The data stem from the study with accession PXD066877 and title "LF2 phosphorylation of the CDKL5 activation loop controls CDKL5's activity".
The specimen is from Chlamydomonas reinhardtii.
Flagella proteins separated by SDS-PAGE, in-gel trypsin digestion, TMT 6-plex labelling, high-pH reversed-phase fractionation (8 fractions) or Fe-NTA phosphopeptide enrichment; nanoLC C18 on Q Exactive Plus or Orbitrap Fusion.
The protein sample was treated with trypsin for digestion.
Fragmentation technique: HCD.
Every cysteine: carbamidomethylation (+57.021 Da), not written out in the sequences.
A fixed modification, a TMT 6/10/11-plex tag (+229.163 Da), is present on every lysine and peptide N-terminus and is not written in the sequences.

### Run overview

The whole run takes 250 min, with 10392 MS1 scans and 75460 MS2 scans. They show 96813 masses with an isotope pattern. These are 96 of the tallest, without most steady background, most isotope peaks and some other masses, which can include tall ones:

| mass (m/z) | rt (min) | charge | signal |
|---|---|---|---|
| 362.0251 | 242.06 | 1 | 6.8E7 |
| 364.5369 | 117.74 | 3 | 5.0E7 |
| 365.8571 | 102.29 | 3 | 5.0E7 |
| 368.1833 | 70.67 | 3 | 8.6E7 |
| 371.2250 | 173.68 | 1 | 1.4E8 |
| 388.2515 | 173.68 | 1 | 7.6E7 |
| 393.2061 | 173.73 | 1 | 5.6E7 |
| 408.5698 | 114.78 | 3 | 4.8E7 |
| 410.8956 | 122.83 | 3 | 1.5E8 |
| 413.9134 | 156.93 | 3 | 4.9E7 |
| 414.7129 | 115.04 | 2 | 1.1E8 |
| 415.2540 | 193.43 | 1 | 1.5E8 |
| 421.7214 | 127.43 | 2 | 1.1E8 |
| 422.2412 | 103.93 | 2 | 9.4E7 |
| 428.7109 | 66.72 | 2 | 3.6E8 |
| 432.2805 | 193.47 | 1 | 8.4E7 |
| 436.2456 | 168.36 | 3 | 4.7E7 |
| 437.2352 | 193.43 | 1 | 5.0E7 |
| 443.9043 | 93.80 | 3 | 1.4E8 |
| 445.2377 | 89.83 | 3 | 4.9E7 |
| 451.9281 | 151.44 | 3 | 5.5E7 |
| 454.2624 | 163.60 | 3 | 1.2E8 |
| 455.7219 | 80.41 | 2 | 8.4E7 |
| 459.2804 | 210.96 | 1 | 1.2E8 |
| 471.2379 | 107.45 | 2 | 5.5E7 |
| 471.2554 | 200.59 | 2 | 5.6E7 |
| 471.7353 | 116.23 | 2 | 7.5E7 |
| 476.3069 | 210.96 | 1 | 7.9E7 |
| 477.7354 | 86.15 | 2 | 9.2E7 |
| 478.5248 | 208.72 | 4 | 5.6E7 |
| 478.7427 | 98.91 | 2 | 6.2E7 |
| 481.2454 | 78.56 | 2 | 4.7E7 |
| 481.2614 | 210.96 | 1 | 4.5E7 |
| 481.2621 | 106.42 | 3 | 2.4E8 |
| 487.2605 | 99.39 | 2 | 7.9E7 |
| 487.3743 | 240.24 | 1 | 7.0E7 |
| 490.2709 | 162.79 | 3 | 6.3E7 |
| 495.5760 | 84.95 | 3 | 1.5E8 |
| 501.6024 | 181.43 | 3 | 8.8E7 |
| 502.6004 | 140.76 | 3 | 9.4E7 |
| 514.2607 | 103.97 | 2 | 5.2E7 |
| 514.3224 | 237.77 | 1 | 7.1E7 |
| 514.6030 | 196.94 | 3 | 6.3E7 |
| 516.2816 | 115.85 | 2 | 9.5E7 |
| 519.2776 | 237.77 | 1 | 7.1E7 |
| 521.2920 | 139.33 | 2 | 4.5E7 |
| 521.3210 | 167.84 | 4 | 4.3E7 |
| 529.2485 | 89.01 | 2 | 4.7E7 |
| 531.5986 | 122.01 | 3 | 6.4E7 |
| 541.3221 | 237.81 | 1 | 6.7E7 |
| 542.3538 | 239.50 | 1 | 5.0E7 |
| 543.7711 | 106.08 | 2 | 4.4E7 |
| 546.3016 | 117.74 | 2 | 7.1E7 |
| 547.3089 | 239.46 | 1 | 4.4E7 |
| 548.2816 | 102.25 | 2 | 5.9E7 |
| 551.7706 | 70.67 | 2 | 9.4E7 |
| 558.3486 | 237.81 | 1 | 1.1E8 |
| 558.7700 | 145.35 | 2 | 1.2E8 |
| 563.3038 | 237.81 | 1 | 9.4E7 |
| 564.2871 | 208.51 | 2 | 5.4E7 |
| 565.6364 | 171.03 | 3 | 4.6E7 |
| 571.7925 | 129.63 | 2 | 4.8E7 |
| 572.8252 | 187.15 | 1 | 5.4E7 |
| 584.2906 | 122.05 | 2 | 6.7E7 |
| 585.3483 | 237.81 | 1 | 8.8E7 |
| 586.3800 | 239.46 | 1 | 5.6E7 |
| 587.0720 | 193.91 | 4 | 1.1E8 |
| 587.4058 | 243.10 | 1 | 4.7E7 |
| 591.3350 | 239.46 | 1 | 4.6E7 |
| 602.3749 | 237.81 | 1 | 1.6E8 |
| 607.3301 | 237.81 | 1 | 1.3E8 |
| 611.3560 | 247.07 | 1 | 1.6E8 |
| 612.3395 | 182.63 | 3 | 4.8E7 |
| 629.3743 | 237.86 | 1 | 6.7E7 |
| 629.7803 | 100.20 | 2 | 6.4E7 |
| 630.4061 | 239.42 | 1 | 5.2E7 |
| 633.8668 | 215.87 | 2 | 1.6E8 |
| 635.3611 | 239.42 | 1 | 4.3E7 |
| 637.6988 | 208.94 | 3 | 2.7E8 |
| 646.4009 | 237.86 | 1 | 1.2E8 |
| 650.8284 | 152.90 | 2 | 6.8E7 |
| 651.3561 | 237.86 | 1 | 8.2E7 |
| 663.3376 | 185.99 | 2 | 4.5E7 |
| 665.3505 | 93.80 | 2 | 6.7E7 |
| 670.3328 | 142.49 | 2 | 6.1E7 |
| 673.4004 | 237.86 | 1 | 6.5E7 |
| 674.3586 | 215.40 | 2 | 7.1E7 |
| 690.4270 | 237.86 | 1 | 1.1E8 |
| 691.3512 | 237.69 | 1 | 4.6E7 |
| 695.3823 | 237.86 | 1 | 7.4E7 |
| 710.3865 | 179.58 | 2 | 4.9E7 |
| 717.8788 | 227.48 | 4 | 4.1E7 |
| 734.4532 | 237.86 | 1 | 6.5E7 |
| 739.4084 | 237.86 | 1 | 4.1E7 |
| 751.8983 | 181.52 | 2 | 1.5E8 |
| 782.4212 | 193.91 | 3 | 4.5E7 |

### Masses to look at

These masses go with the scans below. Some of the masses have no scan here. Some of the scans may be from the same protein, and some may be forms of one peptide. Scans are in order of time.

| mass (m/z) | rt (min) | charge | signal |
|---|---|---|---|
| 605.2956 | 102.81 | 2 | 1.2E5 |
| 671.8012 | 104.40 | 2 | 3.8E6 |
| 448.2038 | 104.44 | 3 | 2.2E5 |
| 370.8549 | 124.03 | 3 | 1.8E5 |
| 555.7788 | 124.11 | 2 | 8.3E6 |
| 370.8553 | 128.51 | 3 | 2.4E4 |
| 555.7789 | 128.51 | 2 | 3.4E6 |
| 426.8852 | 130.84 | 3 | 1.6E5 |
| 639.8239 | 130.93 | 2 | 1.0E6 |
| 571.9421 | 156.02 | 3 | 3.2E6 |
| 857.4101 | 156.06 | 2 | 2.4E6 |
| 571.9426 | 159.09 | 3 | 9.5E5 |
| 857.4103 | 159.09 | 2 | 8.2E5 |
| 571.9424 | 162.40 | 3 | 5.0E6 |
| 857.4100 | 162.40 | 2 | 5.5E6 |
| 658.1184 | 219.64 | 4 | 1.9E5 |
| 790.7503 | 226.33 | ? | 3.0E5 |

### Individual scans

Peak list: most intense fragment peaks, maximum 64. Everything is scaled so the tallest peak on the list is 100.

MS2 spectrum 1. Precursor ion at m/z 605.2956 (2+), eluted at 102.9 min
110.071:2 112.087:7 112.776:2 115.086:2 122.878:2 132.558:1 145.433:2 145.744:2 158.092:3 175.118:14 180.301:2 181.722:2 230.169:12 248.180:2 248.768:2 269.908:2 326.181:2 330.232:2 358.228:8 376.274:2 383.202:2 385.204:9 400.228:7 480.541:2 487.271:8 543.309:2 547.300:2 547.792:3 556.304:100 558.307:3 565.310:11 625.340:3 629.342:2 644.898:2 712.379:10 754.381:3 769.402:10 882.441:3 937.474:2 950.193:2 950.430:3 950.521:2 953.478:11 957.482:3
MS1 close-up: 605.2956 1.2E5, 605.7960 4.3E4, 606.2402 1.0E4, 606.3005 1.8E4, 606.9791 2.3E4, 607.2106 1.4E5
Shortlist:
1) QEAAT(+79.97)GPAR (0.99)
Fragment assignments: 556.304 precursor-H3PO4^2; 175.118 y1; 230.169 cleaved tag; 769.402 b6-H3PO4; 712.379 b5-H3PO4; 487.271 b2; 358.228 b1; 400.228 y4; 112.087 Imm-R-NH3; 625.340 y7-H3PO4; 558.307 b3; 158.092 y1-NH3; 754.381 y8-H3PO4; 330.232 a1; 629.342 b4; 326.181 y3-NH3; 383.202 y4-NH3

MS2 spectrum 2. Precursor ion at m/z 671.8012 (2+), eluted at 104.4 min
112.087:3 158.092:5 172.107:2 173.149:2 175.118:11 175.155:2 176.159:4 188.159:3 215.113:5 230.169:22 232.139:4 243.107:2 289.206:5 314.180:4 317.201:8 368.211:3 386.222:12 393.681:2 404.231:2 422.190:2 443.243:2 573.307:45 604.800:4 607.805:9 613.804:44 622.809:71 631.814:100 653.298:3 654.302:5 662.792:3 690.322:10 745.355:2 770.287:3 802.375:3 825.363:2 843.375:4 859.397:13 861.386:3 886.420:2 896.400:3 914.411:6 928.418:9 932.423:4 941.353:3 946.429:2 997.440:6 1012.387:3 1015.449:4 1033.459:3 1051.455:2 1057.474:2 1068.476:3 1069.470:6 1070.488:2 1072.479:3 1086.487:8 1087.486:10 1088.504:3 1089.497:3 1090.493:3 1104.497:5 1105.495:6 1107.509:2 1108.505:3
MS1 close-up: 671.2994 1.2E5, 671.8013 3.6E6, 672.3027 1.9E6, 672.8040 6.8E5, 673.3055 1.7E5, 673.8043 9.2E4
Shortlist:
1) SS(+79.97)GGGDGGGAVGR (0.85)
2) S(+79.97)SGGGDGGGAVGR (0.15)
Fragment assignments, assuming the first: 622.809 precursor-H3PO4^2; 573.307 y7; 230.169 cleaved tag; 859.397 y11; 386.222 b2-H3PO4; 175.118 y1; 928.418 y12-H3PO4; 317.201 b1; 914.411 b10-H3PO4; 215.113 y2-NH3; 289.206 a1; 158.092 y1-NH3; 314.180 y3-NH3; 232.139 y2; 843.375 b9-H3PO4; 770.287 b6; 112.087 Imm-R-NH3; 662.792 precursor-H2O^2; 1012.387 b10; 802.375 y10; 941.353 b9; 243.107 internal GGGA; 443.243 b3-H3PO4; 745.355 y9

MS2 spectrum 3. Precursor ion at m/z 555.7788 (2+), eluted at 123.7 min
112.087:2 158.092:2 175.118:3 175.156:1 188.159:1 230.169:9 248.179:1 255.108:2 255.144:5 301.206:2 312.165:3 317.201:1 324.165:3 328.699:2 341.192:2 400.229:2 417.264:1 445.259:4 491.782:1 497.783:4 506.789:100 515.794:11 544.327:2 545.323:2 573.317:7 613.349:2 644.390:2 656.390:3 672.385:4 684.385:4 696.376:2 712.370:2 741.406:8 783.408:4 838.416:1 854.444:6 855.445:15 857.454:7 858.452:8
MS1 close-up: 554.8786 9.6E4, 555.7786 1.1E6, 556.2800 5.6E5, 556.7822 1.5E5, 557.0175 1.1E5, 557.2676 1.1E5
Shortlist:
1) SGAVS(+79.97)AGPR (0.99)
Fragment assignments: 506.789 precursor-H3PO4^2; 230.169 cleaved tag; 741.406 b7-H3PO4; 255.144 y2-NH3; 445.259 b3; 684.385 b6-H3PO4; 175.118 y1; 312.165 y3-NH3; 613.349 b5-H3PO4; 696.376 y8-H3PO4; 112.087 Imm-R-NH3; 400.229 y4; 158.092 y1-NH3; 544.327 b4; 317.201 b1; 417.264 a3

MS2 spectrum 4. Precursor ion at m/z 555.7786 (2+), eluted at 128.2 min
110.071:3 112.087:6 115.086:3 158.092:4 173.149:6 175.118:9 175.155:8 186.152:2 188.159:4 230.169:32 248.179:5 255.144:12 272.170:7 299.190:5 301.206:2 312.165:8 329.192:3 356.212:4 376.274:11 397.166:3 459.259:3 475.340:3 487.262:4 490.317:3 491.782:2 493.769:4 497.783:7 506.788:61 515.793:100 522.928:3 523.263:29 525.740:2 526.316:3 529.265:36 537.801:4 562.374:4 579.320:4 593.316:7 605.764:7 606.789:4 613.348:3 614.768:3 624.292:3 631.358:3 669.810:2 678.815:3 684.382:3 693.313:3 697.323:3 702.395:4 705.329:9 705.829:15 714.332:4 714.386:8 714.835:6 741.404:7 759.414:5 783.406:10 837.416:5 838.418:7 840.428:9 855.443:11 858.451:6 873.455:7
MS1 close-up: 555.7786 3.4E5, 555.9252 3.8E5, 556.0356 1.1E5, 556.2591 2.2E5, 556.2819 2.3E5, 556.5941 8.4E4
Shortlist:
1) S(+79.97)GAVSAGPR (0.99)
Fragment assignments: 506.788 precursor-H3PO4^2; 230.169 cleaved tag; 255.144 y2-NH3; 175.118 y1; 312.165 y3-NH3; 714.386 y8; 272.170 y2; 741.404 b7-H3PO4; 112.087 Imm-R-NH3; 356.212 b2-H3PO4; 158.092 y1-NH3; 487.262 y5; 397.166 b1; 693.313 b5-H2O; 329.192 y3; 684.382 b6-H3PO4; 613.348 b5-H3PO4; 526.316 b4-H3PO4; 624.292 b4

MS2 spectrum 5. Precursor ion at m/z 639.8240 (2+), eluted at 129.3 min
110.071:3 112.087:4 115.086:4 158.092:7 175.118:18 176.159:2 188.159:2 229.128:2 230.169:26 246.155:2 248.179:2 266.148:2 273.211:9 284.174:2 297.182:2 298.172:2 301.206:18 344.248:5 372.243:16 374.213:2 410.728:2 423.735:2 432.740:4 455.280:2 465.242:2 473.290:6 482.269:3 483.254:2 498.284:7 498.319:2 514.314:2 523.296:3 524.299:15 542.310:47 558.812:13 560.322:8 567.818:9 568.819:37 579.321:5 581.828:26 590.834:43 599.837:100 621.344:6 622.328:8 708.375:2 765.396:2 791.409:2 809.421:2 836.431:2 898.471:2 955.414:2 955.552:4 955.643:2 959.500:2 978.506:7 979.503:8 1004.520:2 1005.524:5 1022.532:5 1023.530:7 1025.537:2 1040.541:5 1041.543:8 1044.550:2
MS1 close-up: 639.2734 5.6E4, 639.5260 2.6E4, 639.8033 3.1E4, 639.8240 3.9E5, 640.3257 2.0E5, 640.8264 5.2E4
Shortlist:
1) AATS(+79.97)PPAGAAR (0.99)
Fragment assignments: 590.834 precursor-H3PO4^2; 230.169 cleaved tag; 301.206 b1; 175.118 y1; 372.243 b2; 273.211 a1; 622.328 y7-NH3; 158.092 y1-NH3; 473.290 b3; 344.248 a2; 112.087 Imm-R-NH3; 708.375 y8-H3PO4; 229.128 y2-NH3; 465.242 internal PPAGAA; 809.421 y9-H3PO4; 374.213 y4; 246.155 y2; 455.280 b3-H2O; 266.148 internal PPA

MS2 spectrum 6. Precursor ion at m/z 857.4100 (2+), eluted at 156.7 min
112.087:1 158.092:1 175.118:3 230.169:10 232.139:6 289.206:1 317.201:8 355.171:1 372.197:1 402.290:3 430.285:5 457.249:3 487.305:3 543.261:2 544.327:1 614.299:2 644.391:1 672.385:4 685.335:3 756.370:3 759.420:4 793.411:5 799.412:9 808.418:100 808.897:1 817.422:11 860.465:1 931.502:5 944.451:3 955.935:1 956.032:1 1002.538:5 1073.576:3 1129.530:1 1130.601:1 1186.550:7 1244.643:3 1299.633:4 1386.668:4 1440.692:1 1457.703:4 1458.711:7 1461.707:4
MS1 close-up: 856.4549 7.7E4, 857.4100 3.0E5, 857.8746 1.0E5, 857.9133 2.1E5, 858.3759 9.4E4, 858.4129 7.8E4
Shortlist:
1) SLGGQSTAAAGGGAS(+79.97)GR (0.99)
Fragment assignments: 808.418 precursor-H3PO4^2; 230.169 cleaved tag; 317.201 b1; 1186.550 y15-H3PO4; 232.139 y2; 1002.538 b9; 430.285 b2; 931.502 b8; 1299.633 y16-H3PO4; 672.385 b5; 759.420 b6; 1073.576 b10; 175.118 y1; 402.290 a2; 487.305 b3; 944.451 y12-H3PO4; 756.370 y10-H3PO4; 1244.643 b13; 685.335 y9-H3PO4; 614.299 y8-H3PO4; 543.261 y7-H3PO4; 1129.530 y14-H3PO4; 158.092 y1-NH3; 644.391 a5; 860.465 b7; 1130.601 b11; 289.206 a1; 372.197 y4-H3PO4; 544.327 b4; 112.087 Imm-R-NH3

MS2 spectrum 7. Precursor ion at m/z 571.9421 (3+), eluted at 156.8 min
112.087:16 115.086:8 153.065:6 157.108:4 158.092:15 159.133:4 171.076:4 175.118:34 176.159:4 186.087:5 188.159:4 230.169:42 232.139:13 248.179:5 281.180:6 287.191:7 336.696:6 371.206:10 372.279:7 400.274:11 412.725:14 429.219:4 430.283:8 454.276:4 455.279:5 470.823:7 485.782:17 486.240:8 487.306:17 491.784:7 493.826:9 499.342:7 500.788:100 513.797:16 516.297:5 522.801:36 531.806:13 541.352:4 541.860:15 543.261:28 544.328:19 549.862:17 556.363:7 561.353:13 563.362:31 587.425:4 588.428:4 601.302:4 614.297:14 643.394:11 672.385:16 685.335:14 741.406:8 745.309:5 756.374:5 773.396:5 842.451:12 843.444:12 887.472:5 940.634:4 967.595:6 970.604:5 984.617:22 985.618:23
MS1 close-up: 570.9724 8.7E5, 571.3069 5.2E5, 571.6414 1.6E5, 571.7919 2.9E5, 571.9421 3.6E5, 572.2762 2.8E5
The same neutral mass as scan 6, in a different charge state and at about the same time. The peaks in common include scan 6's b2, b3, b4, b5, y1 and y2.
Shortlist:
1) SLGGQSTAAAGGGAS(+79.97)GR (0.99)
Fragment assignments: 230.169 cleaved tag; 175.118 y1; 543.261 y7-H3PO4; 544.328 b4; 487.306 b3; 672.385 b5; 112.087 Imm-R-NH3; 158.092 y1-NH3; 614.297 y8-H3PO4; 685.335 y9-H3PO4; 232.139 y2; 842.451 b7-H2O; 843.444 b7-NH3; 486.240 y6-H3PO4; 741.406 b6-H2O; 430.283 b2; 756.374 y10-H3PO4; 186.087 internal AGG; 157.108 y1-H2O; 429.219 y5-H3PO4

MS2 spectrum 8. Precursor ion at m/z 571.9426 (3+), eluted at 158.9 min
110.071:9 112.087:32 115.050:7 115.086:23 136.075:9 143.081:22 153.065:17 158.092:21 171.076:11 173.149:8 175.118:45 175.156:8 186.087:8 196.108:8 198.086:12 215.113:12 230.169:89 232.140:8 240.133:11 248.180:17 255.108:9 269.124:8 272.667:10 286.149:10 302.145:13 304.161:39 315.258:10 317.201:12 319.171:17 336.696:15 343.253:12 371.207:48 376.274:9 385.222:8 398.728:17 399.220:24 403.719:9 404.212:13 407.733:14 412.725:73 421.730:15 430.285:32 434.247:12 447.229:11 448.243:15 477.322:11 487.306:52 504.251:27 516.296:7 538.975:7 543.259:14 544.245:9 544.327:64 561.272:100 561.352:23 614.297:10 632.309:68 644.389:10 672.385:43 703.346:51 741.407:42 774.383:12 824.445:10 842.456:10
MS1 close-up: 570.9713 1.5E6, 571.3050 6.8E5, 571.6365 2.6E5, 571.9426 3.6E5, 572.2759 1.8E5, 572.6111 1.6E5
Same neutral mass as scan 6, at another charge, but 2 min later. A modification may sit on another residue here, which would move the fragments between the two sites. Recurring here: scan 6's b1, b2, b3, b4, b5, y1 and y2.
Shortlist:
1) SLGGQS(+79.97)TAAAGGGASGR (0.85)
2) SLGGQST(+79.97)AAAGGGASGR (0.10)
Fragment assignments, assuming the first: 561.272 y7; 230.169 cleaved tag; 632.309 y8; 544.327 b4; 487.306 b3; 703.346 y9; 175.118 y1; 672.385 b5; 741.407 b6-H3PO4; 430.285 b2; 112.087 Imm-R-NH3; 504.251 y6; 115.086 internal AA-CO; 143.081 internal AA; 158.092 y1-NH3; 319.171 y3; 543.259 y7-H2O; 302.145 y3-NH3; 317.201 b1; 774.383 y10; 215.113 y2-NH3; 447.229 y5; 842.456 b7-H3PO4; 644.389 a5; 614.297 y8-H2O; 544.245 y7-NH3; 186.087 internal GQ; 232.140 y2; 115.050 internal GG

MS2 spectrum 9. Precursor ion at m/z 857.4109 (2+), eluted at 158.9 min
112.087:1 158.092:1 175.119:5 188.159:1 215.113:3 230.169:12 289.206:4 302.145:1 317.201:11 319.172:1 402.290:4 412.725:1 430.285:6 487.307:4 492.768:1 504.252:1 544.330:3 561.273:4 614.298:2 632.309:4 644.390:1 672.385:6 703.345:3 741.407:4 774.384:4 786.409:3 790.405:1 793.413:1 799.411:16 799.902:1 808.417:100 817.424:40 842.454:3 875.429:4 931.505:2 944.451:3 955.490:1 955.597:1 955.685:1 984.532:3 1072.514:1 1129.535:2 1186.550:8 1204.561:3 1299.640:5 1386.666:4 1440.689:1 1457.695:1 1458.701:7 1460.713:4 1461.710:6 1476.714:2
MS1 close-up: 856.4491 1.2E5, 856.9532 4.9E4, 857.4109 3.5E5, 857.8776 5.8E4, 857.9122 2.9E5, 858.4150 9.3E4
The same neutral mass as scan 8, at another charge and at about the same time. Recurring here: that scan's b5, y1, y3, y6, y7, y8, y9 and y10.
Shortlist:
1) SLGGQS(+79.97)TAAAGGGASGR (0.98)
Fragment assignments: 808.417 precursor-H3PO4^2; 230.169 cleaved tag; 317.201 b1; 1186.550 y15-H3PO4; 430.285 b2; 672.385 b5; 175.119 y1; 1299.640 y16-H3PO4; 875.429 y11; 561.273 y7; 774.384 y10; 741.407 b6-H3PO4; 632.309 y8; 402.290 a2; 289.206 a1; 487.307 b3; 944.451 y12-H3PO4; 703.345 y9; 984.532 b9-H3PO4; 842.454 b7-H3PO4; 544.330 b4; 215.113 y2-NH3; 1129.535 y14-H3PO4; 614.298 y8-H2O; 112.087 Imm-R-NH3; 158.092 y1-NH3; 319.172 y3; 1072.514 y13-H3PO4; 644.390 a5; 504.252 y6; 302.145 y3-NH3

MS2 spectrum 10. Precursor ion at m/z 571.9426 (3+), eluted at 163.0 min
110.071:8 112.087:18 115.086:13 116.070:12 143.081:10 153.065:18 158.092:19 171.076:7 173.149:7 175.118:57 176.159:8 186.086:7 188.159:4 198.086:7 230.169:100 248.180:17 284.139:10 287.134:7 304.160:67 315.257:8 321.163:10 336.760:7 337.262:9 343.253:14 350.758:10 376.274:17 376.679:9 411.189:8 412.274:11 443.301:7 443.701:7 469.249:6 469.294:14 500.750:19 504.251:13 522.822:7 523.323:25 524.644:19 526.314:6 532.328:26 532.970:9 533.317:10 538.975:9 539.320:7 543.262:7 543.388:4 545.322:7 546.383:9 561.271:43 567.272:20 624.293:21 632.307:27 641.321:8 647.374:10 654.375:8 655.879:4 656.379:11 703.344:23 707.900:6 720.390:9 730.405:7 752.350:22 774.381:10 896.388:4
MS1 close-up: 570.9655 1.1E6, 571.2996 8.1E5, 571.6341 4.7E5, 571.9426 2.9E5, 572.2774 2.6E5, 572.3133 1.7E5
The same precursor as scan 8, but 4 min later. A modification may sit on another residue here, which would move the fragments between the two sites. The peaks in common include that scan's y1, y6, y7, y8, y9 and y10.
Shortlist:
1) S(+79.97)LGGQSTAAAGGGASGR (0.98)
Fragment assignments: 230.169 cleaved tag; 175.118 y1; 561.271 y7; 632.307 y8; 703.344 y9; 752.350 b5; 624.293 b4; 567.272 b3; 158.092 y1-NH3; 112.087 Imm-R-NH3; 469.294 b3-H3PO4; 504.251 y6; 412.274 b2-H3PO4; 774.381 y10; 654.375 b5-H3PO4; 186.086 internal AGG; 543.262 y7-H2O; 526.314 b4-H3PO4

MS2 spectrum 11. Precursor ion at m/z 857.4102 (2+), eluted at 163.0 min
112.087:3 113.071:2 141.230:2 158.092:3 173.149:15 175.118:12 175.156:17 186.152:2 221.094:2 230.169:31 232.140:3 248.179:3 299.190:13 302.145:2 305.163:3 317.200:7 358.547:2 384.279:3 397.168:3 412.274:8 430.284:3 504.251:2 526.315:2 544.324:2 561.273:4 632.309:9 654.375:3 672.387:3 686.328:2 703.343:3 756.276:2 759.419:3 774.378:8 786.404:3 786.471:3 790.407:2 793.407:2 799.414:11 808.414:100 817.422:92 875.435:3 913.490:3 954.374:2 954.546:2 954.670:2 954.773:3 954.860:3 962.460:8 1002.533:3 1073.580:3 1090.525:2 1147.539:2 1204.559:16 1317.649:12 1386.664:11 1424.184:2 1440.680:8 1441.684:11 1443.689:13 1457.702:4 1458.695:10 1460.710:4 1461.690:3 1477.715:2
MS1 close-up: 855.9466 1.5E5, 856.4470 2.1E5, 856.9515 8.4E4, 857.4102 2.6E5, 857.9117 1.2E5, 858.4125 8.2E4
Same neutral mass as scan 8, in a different charge state, but 4 min later. A modification may sit on another residue here, which would move the fragments between the two sites. Recurring here: that scan's y1, y2, y6, y7, y8, y9 and y10.
Shortlist:
1) S(+79.97)LGGQSTAAAGGGASGR (0.99)
Fragment assignments: 808.414 precursor-H3PO4^2; 230.169 cleaved tag; 1204.559 y15; 1317.649 y16; 175.118 y1; 632.309 y8; 412.274 b2-H3PO4; 774.378 y10; 962.460 y12; 561.273 y7; 654.375 b5-H3PO4; 875.435 y11; 703.343 y9; 913.490 b8-H3PO4; 397.168 b1; 232.140 y2; 112.087 Imm-R-NH3; 158.092 y1-NH3; 302.145 y3-NH3; 504.251 y6; 1147.539 y14; 1090.525 y13; 526.315 b4-H3PO4; 686.328 y9-NH3

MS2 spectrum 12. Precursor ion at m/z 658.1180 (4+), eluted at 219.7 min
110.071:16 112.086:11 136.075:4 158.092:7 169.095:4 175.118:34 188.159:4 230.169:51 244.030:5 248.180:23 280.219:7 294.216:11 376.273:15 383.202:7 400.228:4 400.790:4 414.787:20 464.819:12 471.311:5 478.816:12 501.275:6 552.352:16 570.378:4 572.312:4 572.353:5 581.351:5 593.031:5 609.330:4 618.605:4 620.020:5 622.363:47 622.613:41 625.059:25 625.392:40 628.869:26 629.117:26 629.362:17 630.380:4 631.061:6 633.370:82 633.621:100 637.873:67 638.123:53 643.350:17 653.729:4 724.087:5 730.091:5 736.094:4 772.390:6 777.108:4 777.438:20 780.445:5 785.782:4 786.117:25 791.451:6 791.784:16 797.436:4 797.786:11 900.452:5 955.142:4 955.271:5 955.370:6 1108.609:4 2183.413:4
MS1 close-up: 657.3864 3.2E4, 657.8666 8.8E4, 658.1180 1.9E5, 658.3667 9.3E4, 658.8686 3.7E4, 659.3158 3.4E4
Shortlist:
1) KLQQFTS(+79.97)KQEAATGPAR selected as M+1 (0.75)
2) KLQQFT(+79.97)SKQEAATGPAR selected as M+1 (0.25)
Fragment assignments, assuming the first: 633.621 precursor-H3PO4^4 M+1; 633.370 precursor-H3PO4^4; 230.169 cleaved tag; 175.118 y1; 414.787 b3^2; 629.362 y10^2; 643.350 y7; 552.352 b5^2; 478.816 b4^2; 112.086 Imm-R-NH3; 294.216 b1^2; 383.202 y4-NH3; 158.092 y1-NH3; 501.275 y5; 772.390 y8; 900.452 y9; 400.228 y4; 572.312 y6

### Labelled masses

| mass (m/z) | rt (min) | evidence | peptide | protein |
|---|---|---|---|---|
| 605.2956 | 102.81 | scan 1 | QEAAT(+79.97)GPAR | PF20 |
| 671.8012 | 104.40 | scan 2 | SS(+79.97)GGGDGGGAVGR (site uncertain) | Protein kinase domain-containing protein (A0A2K3E5X3) |
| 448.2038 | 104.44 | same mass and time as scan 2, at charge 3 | SS(+79.97)GGGDGGGAVGR (site uncertain) | Protein kinase domain-containing protein (A0A2K3E5X3) |
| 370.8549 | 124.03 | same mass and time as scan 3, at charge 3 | SGAVS(+79.97)AGPR | PF20 |
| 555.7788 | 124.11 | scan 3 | SGAVS(+79.97)AGPR | PF20 |
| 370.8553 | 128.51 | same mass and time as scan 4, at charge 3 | S(+79.97)GAVSAGPR | PF20 |
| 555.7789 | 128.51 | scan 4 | S(+79.97)GAVSAGPR | PF20 |
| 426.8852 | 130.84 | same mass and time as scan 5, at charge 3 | AATS(+79.97)PPAGAAR | Protein kinase domain-containing protein (A0A2K3E5X3) |
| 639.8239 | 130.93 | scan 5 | AATS(+79.97)PPAGAAR | Protein kinase domain-containing protein (A0A2K3E5X3) |
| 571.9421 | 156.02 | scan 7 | SLGGQSTAAAGGGAS(+79.97)GR | PF20 |
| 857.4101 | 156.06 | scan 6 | SLGGQSTAAAGGGAS(+79.97)GR | PF20 |
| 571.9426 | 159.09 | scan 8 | SLGGQS(+79.97)TAAAGGGASGR (site uncertain) | PF20 |
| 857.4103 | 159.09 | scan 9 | SLGGQS(+79.97)TAAAGGGASGR | PF20 |
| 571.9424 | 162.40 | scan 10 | S(+79.97)LGGQSTAAAGGGASGR | PF20 |
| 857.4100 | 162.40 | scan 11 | S(+79.97)LGGQSTAAAGGGASGR | PF20 |
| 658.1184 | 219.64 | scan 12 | KLQQFTS(+79.97)KQEAATGPAR selected as M+1 (site uncertain) | PF20 |
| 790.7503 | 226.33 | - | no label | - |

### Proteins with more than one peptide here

- Scans 1, 3, 4, 6, 7, 8, 9, 10, 11 and 12: 4 peptides of Flagellar WD repeat-containing protein Pf20 (PF20, P93107). These scans cover residues 43-59, 236-252 and 280-288 of its 606 residues.
- Scans 2 and 5: 2 peptides of Protein kinase domain-containing protein (CHLRE_01g017750v5, A0A2K3E5X3). These scans cover residues 615-627 and 659-669 of its 947 residues.